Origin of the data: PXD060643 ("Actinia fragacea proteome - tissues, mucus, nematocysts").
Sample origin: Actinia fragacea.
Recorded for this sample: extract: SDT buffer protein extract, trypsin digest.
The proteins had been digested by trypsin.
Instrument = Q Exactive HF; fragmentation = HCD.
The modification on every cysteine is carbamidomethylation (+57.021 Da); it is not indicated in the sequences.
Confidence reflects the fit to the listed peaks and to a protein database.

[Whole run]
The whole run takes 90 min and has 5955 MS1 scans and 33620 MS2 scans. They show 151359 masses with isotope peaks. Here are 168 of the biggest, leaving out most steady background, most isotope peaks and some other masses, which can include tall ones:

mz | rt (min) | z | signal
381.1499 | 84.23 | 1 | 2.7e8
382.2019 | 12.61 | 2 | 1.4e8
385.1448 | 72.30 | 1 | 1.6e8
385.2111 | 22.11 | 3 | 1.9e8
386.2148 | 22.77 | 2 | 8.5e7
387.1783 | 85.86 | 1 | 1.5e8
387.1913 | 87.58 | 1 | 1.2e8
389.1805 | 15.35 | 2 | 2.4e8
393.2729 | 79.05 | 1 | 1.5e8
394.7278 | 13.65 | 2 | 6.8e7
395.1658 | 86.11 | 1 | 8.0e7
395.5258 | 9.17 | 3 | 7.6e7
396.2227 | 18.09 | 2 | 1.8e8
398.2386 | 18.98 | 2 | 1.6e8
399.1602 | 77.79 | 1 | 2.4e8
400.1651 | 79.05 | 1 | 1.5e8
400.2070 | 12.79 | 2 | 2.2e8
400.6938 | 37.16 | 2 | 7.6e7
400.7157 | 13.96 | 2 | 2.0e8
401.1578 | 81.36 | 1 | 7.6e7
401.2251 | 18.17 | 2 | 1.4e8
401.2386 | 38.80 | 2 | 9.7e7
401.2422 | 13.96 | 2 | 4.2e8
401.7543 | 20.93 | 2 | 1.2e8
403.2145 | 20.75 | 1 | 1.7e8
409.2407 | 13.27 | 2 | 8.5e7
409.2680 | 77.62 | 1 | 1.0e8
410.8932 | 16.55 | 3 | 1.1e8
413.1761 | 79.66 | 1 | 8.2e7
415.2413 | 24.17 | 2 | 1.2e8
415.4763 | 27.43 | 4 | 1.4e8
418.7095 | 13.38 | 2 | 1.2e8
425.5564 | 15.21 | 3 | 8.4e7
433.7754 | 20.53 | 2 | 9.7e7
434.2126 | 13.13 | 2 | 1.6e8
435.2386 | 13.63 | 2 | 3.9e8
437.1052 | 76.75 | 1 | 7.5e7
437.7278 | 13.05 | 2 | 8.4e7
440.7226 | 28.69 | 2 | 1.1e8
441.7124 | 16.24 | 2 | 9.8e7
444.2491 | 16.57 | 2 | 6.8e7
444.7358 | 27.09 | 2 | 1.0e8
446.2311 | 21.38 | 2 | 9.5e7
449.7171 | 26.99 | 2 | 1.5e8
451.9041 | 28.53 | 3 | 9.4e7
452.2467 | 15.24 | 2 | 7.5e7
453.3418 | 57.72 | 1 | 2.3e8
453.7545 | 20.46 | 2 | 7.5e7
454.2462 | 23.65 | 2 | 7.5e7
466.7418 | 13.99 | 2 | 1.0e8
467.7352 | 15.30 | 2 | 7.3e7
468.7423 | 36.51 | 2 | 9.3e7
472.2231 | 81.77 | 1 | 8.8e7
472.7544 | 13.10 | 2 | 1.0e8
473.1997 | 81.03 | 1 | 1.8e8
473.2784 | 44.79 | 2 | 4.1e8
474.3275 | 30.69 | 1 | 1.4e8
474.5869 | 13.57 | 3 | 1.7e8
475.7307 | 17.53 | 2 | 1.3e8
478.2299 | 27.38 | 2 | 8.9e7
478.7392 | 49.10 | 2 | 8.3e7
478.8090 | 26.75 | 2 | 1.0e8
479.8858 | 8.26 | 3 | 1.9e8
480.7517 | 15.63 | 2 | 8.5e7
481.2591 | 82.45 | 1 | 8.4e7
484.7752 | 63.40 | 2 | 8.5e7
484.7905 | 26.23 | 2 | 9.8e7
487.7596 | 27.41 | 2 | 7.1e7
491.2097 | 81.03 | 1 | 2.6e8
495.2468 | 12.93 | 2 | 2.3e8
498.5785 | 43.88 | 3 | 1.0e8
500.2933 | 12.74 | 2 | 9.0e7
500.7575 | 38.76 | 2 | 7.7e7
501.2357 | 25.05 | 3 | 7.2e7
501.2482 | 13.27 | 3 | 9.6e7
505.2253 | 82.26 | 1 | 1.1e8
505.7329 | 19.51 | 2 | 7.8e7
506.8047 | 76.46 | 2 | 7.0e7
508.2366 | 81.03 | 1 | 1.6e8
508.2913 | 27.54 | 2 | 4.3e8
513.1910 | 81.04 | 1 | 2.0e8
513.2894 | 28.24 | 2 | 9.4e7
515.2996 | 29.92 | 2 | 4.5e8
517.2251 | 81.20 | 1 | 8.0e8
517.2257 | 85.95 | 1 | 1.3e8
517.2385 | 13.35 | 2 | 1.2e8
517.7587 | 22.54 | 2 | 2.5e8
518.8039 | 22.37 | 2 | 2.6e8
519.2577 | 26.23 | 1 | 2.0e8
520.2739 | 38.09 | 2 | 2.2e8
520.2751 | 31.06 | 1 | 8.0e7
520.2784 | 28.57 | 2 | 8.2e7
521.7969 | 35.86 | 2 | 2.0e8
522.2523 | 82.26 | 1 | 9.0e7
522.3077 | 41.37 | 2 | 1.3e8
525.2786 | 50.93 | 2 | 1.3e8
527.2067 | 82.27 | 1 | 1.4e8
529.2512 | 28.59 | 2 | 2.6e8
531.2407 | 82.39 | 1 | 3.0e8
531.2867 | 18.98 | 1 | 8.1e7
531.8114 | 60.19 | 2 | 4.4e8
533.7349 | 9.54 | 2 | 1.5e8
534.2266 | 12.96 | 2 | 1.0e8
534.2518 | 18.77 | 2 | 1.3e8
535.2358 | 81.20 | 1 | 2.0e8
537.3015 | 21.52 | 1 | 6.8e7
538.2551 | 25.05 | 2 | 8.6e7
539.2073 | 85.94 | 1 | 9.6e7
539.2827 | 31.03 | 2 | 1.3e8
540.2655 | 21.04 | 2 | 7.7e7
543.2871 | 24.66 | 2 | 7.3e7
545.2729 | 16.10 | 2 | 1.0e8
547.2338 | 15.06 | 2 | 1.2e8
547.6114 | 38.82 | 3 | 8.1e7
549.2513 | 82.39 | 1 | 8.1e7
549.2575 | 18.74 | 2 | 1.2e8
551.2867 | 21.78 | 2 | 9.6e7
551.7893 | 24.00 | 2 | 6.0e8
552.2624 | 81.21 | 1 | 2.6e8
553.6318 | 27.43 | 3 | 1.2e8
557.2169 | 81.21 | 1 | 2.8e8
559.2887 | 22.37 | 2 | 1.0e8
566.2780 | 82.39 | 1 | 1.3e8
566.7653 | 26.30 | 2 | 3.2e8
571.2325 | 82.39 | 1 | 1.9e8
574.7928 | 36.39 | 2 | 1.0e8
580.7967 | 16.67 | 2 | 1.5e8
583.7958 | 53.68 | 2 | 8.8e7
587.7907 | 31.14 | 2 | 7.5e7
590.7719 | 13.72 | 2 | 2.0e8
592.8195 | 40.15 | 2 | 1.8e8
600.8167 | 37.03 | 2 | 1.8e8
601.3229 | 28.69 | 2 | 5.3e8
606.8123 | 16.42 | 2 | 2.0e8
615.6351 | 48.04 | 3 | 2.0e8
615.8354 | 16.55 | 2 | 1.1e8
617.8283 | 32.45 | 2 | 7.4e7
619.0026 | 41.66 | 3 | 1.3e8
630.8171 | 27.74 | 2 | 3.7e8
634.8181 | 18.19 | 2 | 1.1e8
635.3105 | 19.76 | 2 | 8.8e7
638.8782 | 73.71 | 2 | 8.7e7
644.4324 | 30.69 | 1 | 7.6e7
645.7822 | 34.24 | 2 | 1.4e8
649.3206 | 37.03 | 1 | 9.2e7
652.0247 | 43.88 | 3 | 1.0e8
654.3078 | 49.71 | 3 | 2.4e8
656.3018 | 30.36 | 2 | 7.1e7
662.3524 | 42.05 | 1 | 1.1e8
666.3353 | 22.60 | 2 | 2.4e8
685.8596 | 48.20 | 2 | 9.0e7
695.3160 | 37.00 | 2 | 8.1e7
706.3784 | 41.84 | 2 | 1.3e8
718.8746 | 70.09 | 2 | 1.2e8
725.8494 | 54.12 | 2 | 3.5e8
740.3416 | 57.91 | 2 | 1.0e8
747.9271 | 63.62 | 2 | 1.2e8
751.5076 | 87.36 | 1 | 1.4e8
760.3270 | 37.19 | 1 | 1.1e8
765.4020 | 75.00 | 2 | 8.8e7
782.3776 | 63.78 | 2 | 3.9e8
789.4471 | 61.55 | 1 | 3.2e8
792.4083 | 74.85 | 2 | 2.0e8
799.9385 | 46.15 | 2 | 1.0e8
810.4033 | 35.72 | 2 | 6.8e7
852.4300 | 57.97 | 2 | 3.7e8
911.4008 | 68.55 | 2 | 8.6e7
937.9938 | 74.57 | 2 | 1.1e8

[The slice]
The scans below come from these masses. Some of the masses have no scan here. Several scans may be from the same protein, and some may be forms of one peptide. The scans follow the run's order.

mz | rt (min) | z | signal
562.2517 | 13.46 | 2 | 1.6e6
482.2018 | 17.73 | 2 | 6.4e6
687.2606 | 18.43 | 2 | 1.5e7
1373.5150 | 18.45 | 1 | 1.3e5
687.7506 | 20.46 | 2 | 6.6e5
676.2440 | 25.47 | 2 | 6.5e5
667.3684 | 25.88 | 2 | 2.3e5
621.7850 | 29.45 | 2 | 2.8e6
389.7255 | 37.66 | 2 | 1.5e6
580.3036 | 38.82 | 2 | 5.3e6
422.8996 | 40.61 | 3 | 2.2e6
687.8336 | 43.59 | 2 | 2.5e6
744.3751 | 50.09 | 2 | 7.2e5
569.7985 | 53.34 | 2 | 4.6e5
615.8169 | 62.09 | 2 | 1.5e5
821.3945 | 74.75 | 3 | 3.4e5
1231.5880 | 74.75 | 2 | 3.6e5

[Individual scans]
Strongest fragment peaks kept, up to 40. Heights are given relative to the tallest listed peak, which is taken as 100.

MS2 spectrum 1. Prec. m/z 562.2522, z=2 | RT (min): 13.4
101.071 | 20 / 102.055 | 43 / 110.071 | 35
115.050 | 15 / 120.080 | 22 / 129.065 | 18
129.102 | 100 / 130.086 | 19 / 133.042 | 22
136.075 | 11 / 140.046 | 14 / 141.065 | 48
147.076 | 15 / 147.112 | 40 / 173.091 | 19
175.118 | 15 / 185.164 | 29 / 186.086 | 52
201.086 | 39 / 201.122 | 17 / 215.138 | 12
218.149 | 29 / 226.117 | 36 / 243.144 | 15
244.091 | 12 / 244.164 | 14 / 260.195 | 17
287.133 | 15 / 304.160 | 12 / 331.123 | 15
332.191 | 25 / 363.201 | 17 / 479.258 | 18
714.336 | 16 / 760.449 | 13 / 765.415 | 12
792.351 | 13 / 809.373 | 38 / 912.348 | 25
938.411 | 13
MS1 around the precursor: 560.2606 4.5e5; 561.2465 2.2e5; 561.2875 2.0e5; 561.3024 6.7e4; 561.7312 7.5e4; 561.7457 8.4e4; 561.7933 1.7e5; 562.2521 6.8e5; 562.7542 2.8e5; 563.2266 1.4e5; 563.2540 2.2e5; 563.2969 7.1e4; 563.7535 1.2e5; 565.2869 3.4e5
Peptide call: GGAESNEFNKA (almost certain)
Interpreted peaks:
101.071 | 20 none / 102.055 | 43 E immonium / 110.071 | 35 none
115.050 | 15 b2 / 120.080 | 22 F immonium / 129.065 | 18 none
129.102 | 100 none / 130.086 | 19 none / 133.042 | 22 none
136.075 | 11 none / 140.046 | 14 none / 141.065 | 48 none
147.076 | 15 none / 147.112 | 40 none / 173.091 | 19 none
175.118 | 15 none / 185.164 | 29 none / 186.086 | 52 b3
201.086 | 39 none / 201.122 | 17 y2-NH3 / 215.138 | 12 none
218.149 | 29 y2 / 226.117 | 36 none / 243.144 | 15 none
244.091 | 12 none / 244.164 | 14 none / 260.195 | 17 none
287.133 | 15 none / 304.160 | 12 none / 331.123 | 15 internal ESN
332.191 | 25 y3 / 363.201 | 17 none / 479.258 | 18 y4
714.336 | 16 none / 760.449 | 13 none / 765.415 | 12 none
792.351 | 13 y7-NH3 / 809.373 | 38 y7 / 912.348 | 25 none
938.411 | 13 y8

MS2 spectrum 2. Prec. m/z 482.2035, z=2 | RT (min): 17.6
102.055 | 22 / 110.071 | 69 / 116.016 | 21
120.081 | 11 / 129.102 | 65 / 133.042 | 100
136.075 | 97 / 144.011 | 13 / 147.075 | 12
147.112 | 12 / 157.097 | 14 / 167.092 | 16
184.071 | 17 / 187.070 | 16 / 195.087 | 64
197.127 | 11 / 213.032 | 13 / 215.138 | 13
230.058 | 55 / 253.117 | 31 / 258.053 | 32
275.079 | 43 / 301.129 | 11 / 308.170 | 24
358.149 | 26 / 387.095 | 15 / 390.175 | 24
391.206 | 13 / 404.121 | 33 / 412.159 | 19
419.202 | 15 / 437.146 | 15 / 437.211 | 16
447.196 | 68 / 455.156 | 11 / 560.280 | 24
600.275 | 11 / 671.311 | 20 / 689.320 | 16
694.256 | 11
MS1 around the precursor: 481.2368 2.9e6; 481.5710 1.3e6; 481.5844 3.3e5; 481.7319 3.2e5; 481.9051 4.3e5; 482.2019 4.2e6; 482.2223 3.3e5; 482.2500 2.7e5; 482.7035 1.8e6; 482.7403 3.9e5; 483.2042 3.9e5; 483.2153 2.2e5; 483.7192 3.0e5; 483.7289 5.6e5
Peptide call: CNEIGHYA (almost certain)
Interpreted peaks:
102.055 | 22 E immonium / 110.071 | 69 H immonium / 116.016 | 21 none
120.081 | 11 none / 129.102 | 65 none / 133.042 | 100 a1
136.075 | 97 Y immonium / 144.011 | 13 none / 147.075 | 12 none
147.112 | 12 none / 157.097 | 14 none / 167.092 | 16 internal GH-CO
184.071 | 17 none / 187.070 | 16 none / 195.087 | 64 internal GH
197.127 | 11 none / 213.032 | 13 none / 215.138 | 13 none
230.058 | 55 none / 253.117 | 31 y2 / 258.053 | 32 b2-NH3
275.079 | 43 b2 / 301.129 | 11 internal HY / 308.170 | 24 internal IGH
358.149 | 26 internal GHY / 387.095 | 15 b3-NH3 / 390.175 | 24 y3
391.206 | 13 none / 404.121 | 33 b3 / 412.159 | 19 none
419.202 | 15 none / 437.146 | 15 none / 437.211 | 16 internal EIGH
447.196 | 68 y4 / 455.156 | 11 none / 560.280 | 24 y5
600.275 | 11 none / 671.311 | 20 y6-H2O / 689.320 | 16 y6
694.256 | 11 b6-NH3

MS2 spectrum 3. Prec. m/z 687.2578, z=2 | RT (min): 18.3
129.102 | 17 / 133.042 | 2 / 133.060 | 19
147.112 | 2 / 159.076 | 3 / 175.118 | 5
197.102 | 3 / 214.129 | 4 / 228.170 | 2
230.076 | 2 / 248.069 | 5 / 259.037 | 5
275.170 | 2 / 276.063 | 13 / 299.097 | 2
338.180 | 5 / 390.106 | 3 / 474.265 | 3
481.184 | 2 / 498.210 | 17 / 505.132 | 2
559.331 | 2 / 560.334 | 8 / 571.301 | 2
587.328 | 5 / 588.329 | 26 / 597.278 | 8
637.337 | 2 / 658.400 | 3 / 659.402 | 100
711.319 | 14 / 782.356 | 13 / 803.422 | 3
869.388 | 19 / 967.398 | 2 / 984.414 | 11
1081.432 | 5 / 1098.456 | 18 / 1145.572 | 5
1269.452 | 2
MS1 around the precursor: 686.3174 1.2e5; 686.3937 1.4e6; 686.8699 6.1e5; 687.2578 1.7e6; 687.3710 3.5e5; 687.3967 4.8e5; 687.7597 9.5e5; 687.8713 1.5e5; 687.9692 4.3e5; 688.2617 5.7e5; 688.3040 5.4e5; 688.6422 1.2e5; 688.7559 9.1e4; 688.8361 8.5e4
Peptide call: DCNDSANVCYR (highly likely)
Interpreted peaks:
129.102 | 17 none / 133.042 | 2 C(cam) immonium / 133.060 | 19 none
147.112 | 2 none / 159.076 | 3 none / 175.118 | 5 y1
197.102 | 3 none / 214.129 | 4 none / 228.170 | 2 none
230.076 | 2 none / 248.069 | 5 a2 / 259.037 | 5 none
275.170 | 2 none / 276.063 | 13 b2 / 299.097 | 2 none
338.180 | 5 y2 / 390.106 | 3 b3 / 474.265 | 3 none
481.184 | 2 y3-NH3 / 498.210 | 17 y3 / 505.132 | 2 b4
559.331 | 2 none / 560.334 | 8 none / 571.301 | 2 none
587.328 | 5 none / 588.329 | 26 none / 597.278 | 8 y4
637.337 | 2 none / 658.400 | 3 none / 659.402 | 100 none
711.319 | 14 y5 / 782.356 | 13 y6 / 803.422 | 3 none
869.388 | 19 y7 / 967.398 | 2 none / 984.414 | 11 y8
1081.432 | 5 y9-NH3 / 1098.456 | 18 y9 / 1145.572 | 5 none
1269.452 | 2 none

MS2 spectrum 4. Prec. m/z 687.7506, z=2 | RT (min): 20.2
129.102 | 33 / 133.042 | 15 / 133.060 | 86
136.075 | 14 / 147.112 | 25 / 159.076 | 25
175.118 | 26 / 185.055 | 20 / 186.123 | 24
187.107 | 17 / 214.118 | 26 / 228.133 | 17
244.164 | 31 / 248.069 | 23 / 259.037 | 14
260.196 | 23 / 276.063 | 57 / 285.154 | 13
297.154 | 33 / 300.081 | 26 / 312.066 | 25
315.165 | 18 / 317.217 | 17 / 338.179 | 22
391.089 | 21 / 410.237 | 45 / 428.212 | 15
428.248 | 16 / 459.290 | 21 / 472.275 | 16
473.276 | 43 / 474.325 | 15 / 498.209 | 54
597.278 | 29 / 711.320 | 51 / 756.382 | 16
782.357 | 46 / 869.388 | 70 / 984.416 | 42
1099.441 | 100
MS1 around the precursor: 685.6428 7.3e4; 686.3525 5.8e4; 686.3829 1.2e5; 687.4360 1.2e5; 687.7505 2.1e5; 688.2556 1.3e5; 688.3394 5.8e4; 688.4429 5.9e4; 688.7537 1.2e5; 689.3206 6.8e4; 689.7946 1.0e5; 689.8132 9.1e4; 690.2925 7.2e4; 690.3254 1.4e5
Compared with scan 3, this peptide measures about 0.99 Da heavier. Recurring here: that scan's y1, y2, y3, y4, y5, y6, y7 and y8. Shifted by that mass: that scan's b3 to 391.089, y9 to 1099.441.
Peptide call: DCN[+0.9840]DSANVCYR (almost certain)
Interpreted peaks:
129.102 | 33 none / 133.042 | 15 C(cam) immonium / 133.060 | 86 none
136.075 | 14 Y immonium / 147.112 | 25 none / 159.076 | 25 internal SA
175.118 | 26 y1 / 185.055 | 20 none / 186.123 | 24 internal NV-CO
187.107 | 17 none / 214.118 | 26 internal NV / 228.133 | 17 none
244.164 | 31 none / 248.069 | 23 a2 / 259.037 | 14 none
260.196 | 23 none / 276.063 | 57 b2 / 285.154 | 13 internal ANV
297.154 | 33 none / 300.081 | 26 none / 312.066 | 25 none
315.165 | 18 none / 317.217 | 17 none / 338.179 | 22 y2
391.089 | 21 b3 / 410.237 | 45 none / 428.212 | 15 none
428.248 | 16 none / 459.290 | 21 none / 472.275 | 16 none
473.276 | 43 none / 474.325 | 15 none / 498.209 | 54 y3
597.278 | 29 y4 / 711.320 | 51 y5 / 756.382 | 16 none
782.357 | 46 y6 / 869.388 | 70 y7 / 984.416 | 42 y8
1099.441 | 100 y9

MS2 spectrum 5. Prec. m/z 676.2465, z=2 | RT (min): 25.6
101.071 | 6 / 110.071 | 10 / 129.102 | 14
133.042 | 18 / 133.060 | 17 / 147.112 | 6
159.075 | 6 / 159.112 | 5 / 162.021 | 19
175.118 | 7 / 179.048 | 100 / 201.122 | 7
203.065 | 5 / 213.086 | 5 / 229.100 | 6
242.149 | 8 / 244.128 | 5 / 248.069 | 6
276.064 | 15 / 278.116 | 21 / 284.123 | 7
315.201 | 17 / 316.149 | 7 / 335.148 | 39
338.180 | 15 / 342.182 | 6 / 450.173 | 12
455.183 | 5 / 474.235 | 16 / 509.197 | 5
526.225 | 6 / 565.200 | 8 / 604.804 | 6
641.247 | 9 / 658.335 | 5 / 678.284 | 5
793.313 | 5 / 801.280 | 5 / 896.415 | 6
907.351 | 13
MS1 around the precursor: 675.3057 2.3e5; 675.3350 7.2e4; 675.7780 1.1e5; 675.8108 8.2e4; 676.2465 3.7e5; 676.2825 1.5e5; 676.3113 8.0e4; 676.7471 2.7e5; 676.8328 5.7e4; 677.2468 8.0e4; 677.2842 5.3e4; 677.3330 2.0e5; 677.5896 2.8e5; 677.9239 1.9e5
Peptide call: DCPDAGNADASVC (highly likely)
Interpreted peaks:
101.071 | 6 none / 110.071 | 10 none / 129.102 | 14 none
133.042 | 18 C(cam) immonium / 133.060 | 17 none / 147.112 | 6 none
159.075 | 6 none / 159.112 | 5 none / 162.021 | 19 none
175.118 | 7 none / 179.048 | 100 y1 / 201.122 | 7 none
203.065 | 5 none / 213.086 | 5 none / 229.100 | 6 none
242.149 | 8 none / 244.128 | 5 none / 248.069 | 6 a2
276.064 | 15 b2 / 278.116 | 21 y2 / 284.123 | 7 internal PDA
315.201 | 17 none / 316.149 | 7 none / 335.148 | 39 none
338.180 | 15 none / 342.182 | 6 none / 450.173 | 12 none
455.183 | 5 internal PDAGN / 474.235 | 16 none / 509.197 | 5 none
526.225 | 6 internal PDAGNA / 565.200 | 8 none / 604.804 | 6 none
641.247 | 9 none / 658.335 | 5 none / 678.284 | 5 none
793.313 | 5 y8 / 801.280 | 5 b8 / 896.415 | 6 none
907.351 | 13 none

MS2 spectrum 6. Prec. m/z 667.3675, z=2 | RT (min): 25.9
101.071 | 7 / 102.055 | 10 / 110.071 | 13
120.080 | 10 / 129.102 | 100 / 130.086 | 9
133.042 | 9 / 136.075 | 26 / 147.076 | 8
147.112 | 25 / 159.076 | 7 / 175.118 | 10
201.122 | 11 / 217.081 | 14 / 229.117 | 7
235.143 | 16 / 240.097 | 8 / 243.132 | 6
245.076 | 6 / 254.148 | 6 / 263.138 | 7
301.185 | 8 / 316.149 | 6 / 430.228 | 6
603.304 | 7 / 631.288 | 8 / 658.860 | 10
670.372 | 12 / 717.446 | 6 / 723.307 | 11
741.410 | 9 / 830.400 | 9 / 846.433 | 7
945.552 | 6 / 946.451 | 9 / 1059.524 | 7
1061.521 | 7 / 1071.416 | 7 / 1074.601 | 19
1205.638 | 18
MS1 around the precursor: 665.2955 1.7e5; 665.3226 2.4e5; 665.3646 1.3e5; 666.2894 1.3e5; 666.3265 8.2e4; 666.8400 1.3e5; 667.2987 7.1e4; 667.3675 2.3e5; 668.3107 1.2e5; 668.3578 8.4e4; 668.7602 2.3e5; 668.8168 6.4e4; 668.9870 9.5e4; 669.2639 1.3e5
Peptide call: KMEEVLSELKK (highly likely)
Interpreted peaks:
101.071 | 7 none / 102.055 | 10 E immonium / 110.071 | 13 none
120.080 | 10 none / 129.102 | 100 y1-H2O / 130.086 | 9 y1-NH3
133.042 | 9 none / 136.075 | 26 none / 147.076 | 8 none
147.112 | 25 y1 / 159.076 | 7 none / 175.118 | 10 none
201.122 | 11 none / 217.081 | 14 none / 229.117 | 7 none
235.143 | 16 none / 240.097 | 8 none / 243.132 | 6 none
245.076 | 6 none / 254.148 | 6 none / 263.138 | 7 none
301.185 | 8 none / 316.149 | 6 none / 430.228 | 6 none
603.304 | 7 none / 631.288 | 8 none / 658.860 | 10 p-NH3++
670.372 | 12 none / 717.446 | 6 y6 / 723.307 | 11 none
741.410 | 9 none / 830.400 | 9 none / 846.433 | 7 none
945.552 | 6 y8 / 946.451 | 9 b8 / 1059.524 | 7 b9
1061.521 | 7 none / 1071.416 | 7 none / 1074.601 | 19 y9
1205.638 | 18 y10

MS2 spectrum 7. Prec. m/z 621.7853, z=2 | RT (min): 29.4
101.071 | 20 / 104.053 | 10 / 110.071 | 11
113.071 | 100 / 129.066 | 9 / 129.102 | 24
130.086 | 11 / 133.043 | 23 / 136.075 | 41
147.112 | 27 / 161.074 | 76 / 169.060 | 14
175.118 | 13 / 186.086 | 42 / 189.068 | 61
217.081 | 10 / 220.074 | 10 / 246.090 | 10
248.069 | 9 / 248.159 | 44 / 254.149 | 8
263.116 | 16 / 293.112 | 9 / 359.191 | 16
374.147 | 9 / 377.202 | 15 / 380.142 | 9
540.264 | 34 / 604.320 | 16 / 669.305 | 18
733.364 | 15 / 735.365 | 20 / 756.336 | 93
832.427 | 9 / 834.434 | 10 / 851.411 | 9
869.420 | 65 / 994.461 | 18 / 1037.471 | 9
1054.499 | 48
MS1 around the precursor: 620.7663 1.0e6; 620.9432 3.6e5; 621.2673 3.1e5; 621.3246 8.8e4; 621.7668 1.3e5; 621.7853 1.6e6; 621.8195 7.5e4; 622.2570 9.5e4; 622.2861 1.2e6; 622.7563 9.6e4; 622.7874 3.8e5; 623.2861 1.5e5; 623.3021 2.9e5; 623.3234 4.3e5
Peptide call: GMGQLSEYETK (almost certain)
Interpreted peaks:
101.071 | 20 Q immonium / 104.053 | 10 M immonium / 110.071 | 11 none
113.071 | 100 none / 129.066 | 9 none / 129.102 | 24 y1-H2O
130.086 | 11 y1-NH3 / 133.043 | 23 none / 136.075 | 41 Y immonium
147.112 | 27 y1 / 161.074 | 76 a2 / 169.060 | 14 none
175.118 | 13 none / 186.086 | 42 internal GQ / 189.068 | 61 b2
217.081 | 10 internal SE / 220.074 | 10 none / 246.090 | 10 b3
248.069 | 9 none / 248.159 | 44 y2 / 254.149 | 8 none
263.116 | 16 none / 293.112 | 9 internal EY / 359.191 | 16 y3-H2O
374.147 | 9 b4 / 377.202 | 15 y3 / 380.142 | 9 internal SEY
540.264 | 34 y4 / 604.320 | 16 none / 669.305 | 18 y5
733.364 | 15 none / 735.365 | 20 none / 756.336 | 93 y6
832.427 | 9 none / 834.434 | 10 none / 851.411 | 9 y7-H2O
869.420 | 65 y7 / 994.461 | 18 none / 1037.471 | 9 y9-NH3
1054.499 | 48 y9

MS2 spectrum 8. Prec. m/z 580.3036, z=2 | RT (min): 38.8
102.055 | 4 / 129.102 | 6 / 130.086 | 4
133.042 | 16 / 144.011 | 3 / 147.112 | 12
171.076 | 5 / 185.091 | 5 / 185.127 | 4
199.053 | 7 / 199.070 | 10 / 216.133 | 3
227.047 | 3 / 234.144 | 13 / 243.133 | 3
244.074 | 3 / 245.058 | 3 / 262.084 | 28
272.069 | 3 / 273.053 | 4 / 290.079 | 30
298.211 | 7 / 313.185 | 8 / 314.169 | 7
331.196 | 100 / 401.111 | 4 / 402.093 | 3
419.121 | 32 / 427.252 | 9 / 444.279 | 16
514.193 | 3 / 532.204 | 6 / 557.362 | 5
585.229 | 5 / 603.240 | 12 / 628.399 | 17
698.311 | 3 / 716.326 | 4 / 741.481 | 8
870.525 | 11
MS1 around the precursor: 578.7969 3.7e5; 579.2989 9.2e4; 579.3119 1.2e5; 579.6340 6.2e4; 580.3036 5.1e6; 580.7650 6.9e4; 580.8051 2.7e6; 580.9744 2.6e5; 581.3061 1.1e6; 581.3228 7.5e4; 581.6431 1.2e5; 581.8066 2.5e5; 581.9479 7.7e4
Peptide call: CEEIAIIPSK (almost certain)
Interpreted peaks:
102.055 | 4 E immonium / 129.102 | 6 y1-H2O / 130.086 | 4 y1-NH3
133.042 | 16 a1 / 144.011 | 3 none / 147.112 | 12 y1
171.076 | 5 none / 185.091 | 5 internal PS / 185.127 | 4 internal IA
199.053 | 7 none / 199.070 | 10 none / 216.133 | 3 y2-H2O
227.047 | 3 none / 234.144 | 13 y2 / 243.133 | 3 internal EI
244.074 | 3 none / 245.058 | 3 none / 262.084 | 28 a2
272.069 | 3 b2-H2O / 273.053 | 4 none / 290.079 | 30 b2
298.211 | 7 internal IAI / 313.185 | 8 y3-H2O / 314.169 | 7 y3-NH3
331.196 | 100 y3 / 401.111 | 4 b3-H2O / 402.093 | 3 none
419.121 | 32 b3 / 427.252 | 9 y4-NH3 / 444.279 | 16 y4
514.193 | 3 b4-H2O / 532.204 | 6 b4 / 557.362 | 5 y5
585.229 | 5 b5-H2O / 603.240 | 12 b5 / 628.399 | 17 y6
698.311 | 3 b6-H2O / 716.326 | 4 b6 / 741.481 | 8 y7
870.525 | 11 y8

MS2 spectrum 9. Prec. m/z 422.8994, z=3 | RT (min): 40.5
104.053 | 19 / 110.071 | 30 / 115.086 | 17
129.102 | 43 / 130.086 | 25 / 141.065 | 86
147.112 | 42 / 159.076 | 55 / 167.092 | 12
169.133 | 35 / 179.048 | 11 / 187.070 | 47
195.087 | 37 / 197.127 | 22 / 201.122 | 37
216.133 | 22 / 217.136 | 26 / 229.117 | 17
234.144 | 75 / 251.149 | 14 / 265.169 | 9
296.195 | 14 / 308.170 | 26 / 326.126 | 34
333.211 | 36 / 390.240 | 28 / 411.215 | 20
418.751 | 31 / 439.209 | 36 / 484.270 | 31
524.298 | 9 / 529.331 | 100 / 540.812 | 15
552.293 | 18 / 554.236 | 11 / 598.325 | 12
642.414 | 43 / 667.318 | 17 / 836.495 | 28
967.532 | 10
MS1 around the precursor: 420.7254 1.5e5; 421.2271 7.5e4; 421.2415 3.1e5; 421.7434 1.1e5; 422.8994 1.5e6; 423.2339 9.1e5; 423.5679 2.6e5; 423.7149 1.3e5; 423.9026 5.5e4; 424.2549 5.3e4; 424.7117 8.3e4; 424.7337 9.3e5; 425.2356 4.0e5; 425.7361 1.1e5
Peptide call: ADLMGHLPVVSK (almost certain)
Interpreted peaks:
104.053 | 19 M immonium / 110.071 | 30 H immonium / 115.086 | 17 none
129.102 | 43 y1-H2O / 130.086 | 25 y1-NH3 / 141.065 | 86 none
147.112 | 42 y1 / 159.076 | 55 a2 / 167.092 | 12 internal GH-CO
169.133 | 35 internal PV-CO / 179.048 | 11 none / 187.070 | 47 b2
195.087 | 37 internal GH / 197.127 | 22 internal PV / 201.122 | 37 internal DL-CO
216.133 | 22 y2-H2O / 217.136 | 26 none / 229.117 | 17 internal DL
234.144 | 75 y2 / 251.149 | 14 internal HL / 265.169 | 9 y5++
296.195 | 14 internal PVV / 308.170 | 26 internal GHL / 326.126 | 34 internal MGH
333.211 | 36 y3 / 390.240 | 28 y7++ / 411.215 | 20 none
418.751 | 31 y8++ / 439.209 | 36 internal LMGH / 484.270 | 31 y9++
524.298 | 9 none / 529.331 | 100 y5 / 540.812 | 15 y10++
552.293 | 18 none / 554.236 | 11 none / 598.325 | 12 y11++
642.414 | 43 y6 / 667.318 | 17 none / 836.495 | 28 y8
967.532 | 10 y9

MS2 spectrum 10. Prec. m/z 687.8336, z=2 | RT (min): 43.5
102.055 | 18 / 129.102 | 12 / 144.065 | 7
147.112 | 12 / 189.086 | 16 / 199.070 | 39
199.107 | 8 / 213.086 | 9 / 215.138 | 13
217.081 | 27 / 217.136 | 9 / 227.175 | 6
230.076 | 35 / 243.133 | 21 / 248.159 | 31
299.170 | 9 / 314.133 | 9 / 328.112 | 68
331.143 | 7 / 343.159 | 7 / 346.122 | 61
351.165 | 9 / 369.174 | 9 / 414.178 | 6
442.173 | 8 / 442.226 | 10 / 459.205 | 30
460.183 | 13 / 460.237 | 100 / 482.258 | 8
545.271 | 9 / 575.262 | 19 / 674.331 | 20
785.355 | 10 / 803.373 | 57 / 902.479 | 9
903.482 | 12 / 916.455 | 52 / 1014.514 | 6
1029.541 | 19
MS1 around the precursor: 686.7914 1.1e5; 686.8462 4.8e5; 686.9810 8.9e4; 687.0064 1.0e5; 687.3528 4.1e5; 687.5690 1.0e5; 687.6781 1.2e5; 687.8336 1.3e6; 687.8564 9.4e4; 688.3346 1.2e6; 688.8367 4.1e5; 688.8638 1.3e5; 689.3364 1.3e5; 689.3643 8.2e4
Peptide call: DTELIEVDPDTK (almost certain)
Interpreted peaks:
102.055 | 18 E immonium / 129.102 | 12 y1-H2O / 144.065 | 7 none
147.112 | 12 y1 / 189.086 | 16 a2 / 199.070 | 39 b2-H2O
199.107 | 8 none / 213.086 | 9 internal DP / 215.138 | 13 internal EL-CO
217.081 | 27 b2 / 217.136 | 9 none / 227.175 | 6 internal LI
230.076 | 35 none / 243.133 | 21 internal EL / 248.159 | 31 y2
299.170 | 9 none / 314.133 | 9 internal PDT / 328.112 | 68 b3-H2O
331.143 | 7 none / 343.159 | 7 none / 346.122 | 61 b3
351.165 | 9 none / 369.174 | 9 none / 414.178 | 6 none
442.173 | 8 none / 442.226 | 10 y4-H2O / 459.205 | 30 b4
460.183 | 13 none / 460.237 | 100 y4 / 482.258 | 8 none
545.271 | 9 none / 575.262 | 19 y5 / 674.331 | 20 y6
785.355 | 10 y7-H2O / 803.373 | 57 y7 / 902.479 | 9 none
903.482 | 12 none / 916.455 | 52 y8 / 1014.514 | 6 none
1029.541 | 19 y9

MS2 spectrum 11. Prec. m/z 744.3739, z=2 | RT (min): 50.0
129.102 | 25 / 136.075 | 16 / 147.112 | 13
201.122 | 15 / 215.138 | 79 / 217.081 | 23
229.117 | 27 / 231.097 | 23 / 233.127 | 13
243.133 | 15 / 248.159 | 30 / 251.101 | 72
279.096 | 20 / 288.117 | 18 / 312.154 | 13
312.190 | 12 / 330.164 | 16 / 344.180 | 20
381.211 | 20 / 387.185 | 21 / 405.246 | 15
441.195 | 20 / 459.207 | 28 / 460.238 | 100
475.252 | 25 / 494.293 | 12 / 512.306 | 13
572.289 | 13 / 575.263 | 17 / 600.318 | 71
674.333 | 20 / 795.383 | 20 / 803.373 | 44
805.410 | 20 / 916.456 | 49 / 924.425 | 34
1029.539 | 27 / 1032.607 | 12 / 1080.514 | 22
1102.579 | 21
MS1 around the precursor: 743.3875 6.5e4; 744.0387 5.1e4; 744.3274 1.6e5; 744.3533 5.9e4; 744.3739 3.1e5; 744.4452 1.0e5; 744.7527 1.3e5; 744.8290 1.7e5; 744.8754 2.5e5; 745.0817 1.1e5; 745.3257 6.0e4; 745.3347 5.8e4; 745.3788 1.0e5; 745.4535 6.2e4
Relative to scan 10, the neutral mass is about 113.08 Da heavier. The peaks in common include that scan's y1, y2, y4, y5, y6, y7, y8 and y9. Shifted by that mass: scan 10's b2 to 330.164 (b3 here), b3 to 459.207 (b4 here), b4 to 572.289 (b5 here).
Peptide call: LDTELIEVDPDTK (almost certain)
Interpreted peaks:
129.102 | 25 y1-H2O / 136.075 | 16 none / 147.112 | 13 y1
201.122 | 15 a2 / 215.138 | 79 internal EL-CO / 217.081 | 23 internal DT
229.117 | 27 b2 / 231.097 | 23 internal TE / 233.127 | 13 none
243.133 | 15 internal EL / 248.159 | 30 y2 / 251.101 | 72 none
279.096 | 20 none / 288.117 | 18 none / 312.154 | 13 b3-H2O
312.190 | 12 none / 330.164 | 16 b3 / 344.180 | 20 internal TEL
381.211 | 20 none / 387.185 | 21 none / 405.246 | 15 none
441.195 | 20 b4-H2O / 459.207 | 28 b4 / 460.238 | 100 y4
475.252 | 25 none / 494.293 | 12 none / 512.306 | 13 none
572.289 | 13 b5 / 575.263 | 17 y5 / 600.318 | 71 none
674.333 | 20 y6 / 795.383 | 20 none / 803.373 | 44 y7
805.410 | 20 none / 916.456 | 49 y8 / 924.425 | 34 none
1029.539 | 27 y9 / 1032.607 | 12 none / 1080.514 | 22 none
1102.579 | 21 none

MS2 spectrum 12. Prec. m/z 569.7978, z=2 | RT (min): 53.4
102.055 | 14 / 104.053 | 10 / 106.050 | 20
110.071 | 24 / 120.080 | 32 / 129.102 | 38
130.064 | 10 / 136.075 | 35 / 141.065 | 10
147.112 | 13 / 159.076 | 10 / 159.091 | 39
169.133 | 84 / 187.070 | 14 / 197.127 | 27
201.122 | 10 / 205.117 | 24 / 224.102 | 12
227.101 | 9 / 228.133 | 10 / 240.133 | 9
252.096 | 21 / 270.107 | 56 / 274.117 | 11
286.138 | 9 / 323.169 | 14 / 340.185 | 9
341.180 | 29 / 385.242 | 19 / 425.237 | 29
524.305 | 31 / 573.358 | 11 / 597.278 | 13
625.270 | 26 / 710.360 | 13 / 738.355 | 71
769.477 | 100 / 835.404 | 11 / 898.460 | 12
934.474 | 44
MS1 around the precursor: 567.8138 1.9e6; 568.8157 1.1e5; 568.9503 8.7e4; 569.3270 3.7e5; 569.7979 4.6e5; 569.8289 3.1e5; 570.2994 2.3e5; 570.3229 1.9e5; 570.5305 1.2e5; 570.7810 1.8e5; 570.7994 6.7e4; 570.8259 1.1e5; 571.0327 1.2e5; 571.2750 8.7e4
Against scan 9, the neutral mass is about 128.10 Da lighter. Recurring here: that scan's b2. Shifted by that mass: that scan's y2 to 106.050 (y1 here), y3 to 205.117 (y2 here).
Peptide call: ADLMGHLPVVS (almost certain)
Interpreted peaks:
102.055 | 14 none / 104.053 | 10 M immonium / 106.050 | 20 y1
110.071 | 24 H immonium / 120.080 | 32 none / 129.102 | 38 none
130.064 | 10 none / 136.075 | 35 none / 141.065 | 10 none
147.112 | 13 none / 159.076 | 10 a2 / 159.091 | 39 none
169.133 | 84 none / 187.070 | 14 b2 / 197.127 | 27 none
201.122 | 10 none / 205.117 | 24 y2 / 224.102 | 12 none
227.101 | 9 none / 228.133 | 10 none / 240.133 | 9 none
252.096 | 21 none / 270.107 | 56 none / 274.117 | 11 none
286.138 | 9 none / 323.169 | 14 none / 340.185 | 9 none
341.180 | 29 none / 385.242 | 19 none / 425.237 | 29 none
524.305 | 31 none / 573.358 | 11 none / 597.278 | 13 a6
625.270 | 26 b6 / 710.360 | 13 a7 / 738.355 | 71 b7
769.477 | 100 none / 835.404 | 11 b8 / 898.460 | 12 none
934.474 | 44 b9

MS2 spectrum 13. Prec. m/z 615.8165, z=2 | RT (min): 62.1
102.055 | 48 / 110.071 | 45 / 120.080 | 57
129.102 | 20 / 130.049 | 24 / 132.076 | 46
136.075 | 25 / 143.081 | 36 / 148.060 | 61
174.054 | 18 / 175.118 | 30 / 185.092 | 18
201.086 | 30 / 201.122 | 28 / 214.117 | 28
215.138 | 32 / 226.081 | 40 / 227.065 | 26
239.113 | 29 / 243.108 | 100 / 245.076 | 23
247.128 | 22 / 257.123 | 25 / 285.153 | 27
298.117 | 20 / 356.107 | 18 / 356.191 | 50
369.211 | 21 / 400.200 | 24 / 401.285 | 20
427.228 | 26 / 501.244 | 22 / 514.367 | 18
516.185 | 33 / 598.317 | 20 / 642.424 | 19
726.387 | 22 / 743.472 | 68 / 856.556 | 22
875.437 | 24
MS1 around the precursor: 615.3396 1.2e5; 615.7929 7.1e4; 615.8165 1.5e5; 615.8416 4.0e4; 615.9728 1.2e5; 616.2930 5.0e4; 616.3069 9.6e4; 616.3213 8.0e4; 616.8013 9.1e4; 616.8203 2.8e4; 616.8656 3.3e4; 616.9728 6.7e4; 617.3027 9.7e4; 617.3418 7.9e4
Peptide call: NQIAGFVTHLM (almost certain)
Interpreted peaks:
102.055 | 48 none / 110.071 | 45 H immonium / 120.080 | 57 F immonium
129.102 | 20 none / 130.049 | 24 none / 132.076 | 46 none
136.075 | 25 none / 143.081 | 36 none / 148.060 | 61 none
174.054 | 18 none / 175.118 | 30 none / 185.092 | 18 none
201.086 | 30 none / 201.122 | 28 none / 214.117 | 28 none
215.138 | 32 none / 226.081 | 40 b2-NH3 / 227.065 | 26 none
239.113 | 29 none / 243.108 | 100 b2 / 245.076 | 23 none
247.128 | 22 none / 257.123 | 25 none / 285.153 | 27 none
298.117 | 20 none / 356.107 | 18 none / 356.191 | 50 b3
369.211 | 21 none / 400.200 | 24 y3 / 401.285 | 20 none
427.228 | 26 b4 / 501.244 | 22 y4 / 514.367 | 18 none
516.185 | 33 none / 598.317 | 20 none / 642.424 | 19 none
726.387 | 22 none / 743.472 | 68 none / 856.556 | 22 none
875.437 | 24 y8

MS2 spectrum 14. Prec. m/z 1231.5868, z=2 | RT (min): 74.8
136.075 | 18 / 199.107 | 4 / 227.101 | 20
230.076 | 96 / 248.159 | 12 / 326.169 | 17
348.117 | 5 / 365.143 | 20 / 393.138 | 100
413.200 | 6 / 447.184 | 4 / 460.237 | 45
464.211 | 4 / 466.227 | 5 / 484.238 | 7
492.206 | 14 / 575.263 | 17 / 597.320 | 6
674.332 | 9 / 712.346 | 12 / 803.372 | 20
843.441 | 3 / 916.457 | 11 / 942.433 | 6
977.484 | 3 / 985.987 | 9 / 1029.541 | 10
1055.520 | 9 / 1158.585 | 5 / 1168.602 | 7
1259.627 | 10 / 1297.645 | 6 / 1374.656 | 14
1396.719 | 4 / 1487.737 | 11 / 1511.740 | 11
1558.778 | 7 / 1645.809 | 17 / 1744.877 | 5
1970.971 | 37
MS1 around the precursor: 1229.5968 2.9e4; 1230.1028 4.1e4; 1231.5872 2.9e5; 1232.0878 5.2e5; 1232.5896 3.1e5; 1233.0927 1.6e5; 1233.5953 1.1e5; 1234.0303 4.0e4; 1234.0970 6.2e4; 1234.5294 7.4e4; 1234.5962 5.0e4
Compared with scan 11, the neutral mass is about 974.43 Da heavier. Shared peaks include that scan's y2, y4, y5, y6, y7, y8 and y9.
Peptide call: DNYVPEVSALDTELIEVDPDTK (almost certain)
Interpreted peaks:
136.075 | 18 Y immonium / 199.107 | 4 internal PE-CO / 227.101 | 20 internal PE
230.076 | 96 b2 / 248.159 | 12 y2 / 326.169 | 17 internal VPE
348.117 | 5 none / 365.143 | 20 a3 / 393.138 | 100 b3
413.200 | 6 internal PEVS / 447.184 | 4 none / 460.237 | 45 y4
464.211 | 4 a4 / 466.227 | 5 none / 484.238 | 7 internal PEVSA
492.206 | 14 b4 / 575.263 | 17 y5 / 597.320 | 6 internal PEVSAL
674.332 | 9 y6 / 712.346 | 12 none / 803.372 | 20 y7
843.441 | 3 none / 916.457 | 11 y8 / 942.433 | 6 none
977.484 | 3 y18-NH3++ / 985.987 | 9 y18++ / 1029.541 | 10 y9
1055.520 | 9 none / 1158.585 | 5 y10 / 1168.602 | 7 none
1259.627 | 10 y11 / 1297.645 | 6 none / 1374.656 | 14 y12
1396.719 | 4 none / 1487.737 | 11 y13 / 1511.740 | 11 none
1558.778 | 7 y14 / 1645.809 | 17 y15 / 1744.877 | 5 y16
1970.971 | 37 y18

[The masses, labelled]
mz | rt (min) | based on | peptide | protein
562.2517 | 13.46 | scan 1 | GGAESNEFNKA | Gelsolin-like protein 1 (A0A6P8I8P5)
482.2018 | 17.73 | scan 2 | CNEIGHYA | Cellular nucleic acid-binding protein-like (A0A6P8IX35)
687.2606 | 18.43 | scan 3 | DCNDSANVCYR | Cellular nucleic acid-binding protein-like (A0A6P8IX35)
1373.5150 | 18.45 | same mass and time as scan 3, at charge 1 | DCNDSANVCYR | Cellular nucleic acid-binding protein-like (A0A6P8IX35)
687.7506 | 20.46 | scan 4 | DCN[+0.9840]DSANVCYR | Cellular nucleic acid-binding protein-like (A0A6P8IX35)
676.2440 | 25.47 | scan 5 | DCPDAGNADASVC | Cellular nucleic acid-binding protein-like (A0A6P8IX35)
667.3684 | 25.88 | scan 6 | KMEEVLSELKK | Malate dehydrogenase (A0A6P8H4G2)
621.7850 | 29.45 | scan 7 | GMGQLSEYETK | Malate dehydrogenase (A0A6P8H4G2)
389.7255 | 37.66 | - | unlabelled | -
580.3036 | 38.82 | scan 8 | CEEIAIIPSK | Small ribosomal subunit protein eS17 (A0A6P8IRT2)
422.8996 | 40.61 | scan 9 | ADLMGHLPVVSK | Aminopeptidase N-like (A0A6P8HWU7)
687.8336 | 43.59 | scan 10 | DTELIEVDPDTK | Small ribosomal subunit protein eS17 (A0A6P8IRT2)
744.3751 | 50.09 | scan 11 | LDTELIEVDPDTK | Small ribosomal subunit protein eS17 (A0A6P8IRT2)
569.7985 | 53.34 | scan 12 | ADLMGHLPVVS | Aminopeptidase N-like (A0A6P8HWU7)
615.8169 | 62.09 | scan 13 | NQIAGFVTHLM | Small ribosomal subunit protein eS17 (A0A6P8IRT2)
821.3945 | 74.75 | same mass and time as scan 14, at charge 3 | DNYVPEVSALDTELIEVDPDTK | Small ribosomal subunit protein eS17 (A0A6P8IRT2)
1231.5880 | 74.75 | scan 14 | DNYVPEVSALDTELIEVDPDTK | Small ribosomal subunit protein eS17 (A0A6P8IRT2)

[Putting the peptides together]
- Scans 2, 3, 4 and 5: 3 peptides of Cellular nucleic acid-binding protein-like (LOC116305876, A0A6P8IX35, Actinia tenebrosa). These scans cover residues 74-86, 150-160 and 186-193 of its 224 residues.
- Scans 6 and 7: 2 peptides of Malate dehydrogenase (LOC116287870, A0A6P8H4G2, Actinia tenebrosa). These scans cover residues 309-330 of its 341 residues.
- Scans 8, 10, 11, 13 and 14: 5 peptides of Small ribosomal subunit protein eS17 (LOC116303643, A0A6P8IRT2, Actinia tenebrosa). These scans cover residues 35-44, 48-58 and 82-103 of its 134 residues.
- Scans 9 and 12: 2 peptides of Aminopeptidase N-like (LOC116293747, A0A6P8HWU7, Actinia tenebrosa). These scans cover residues 106-117 of its 187 residues.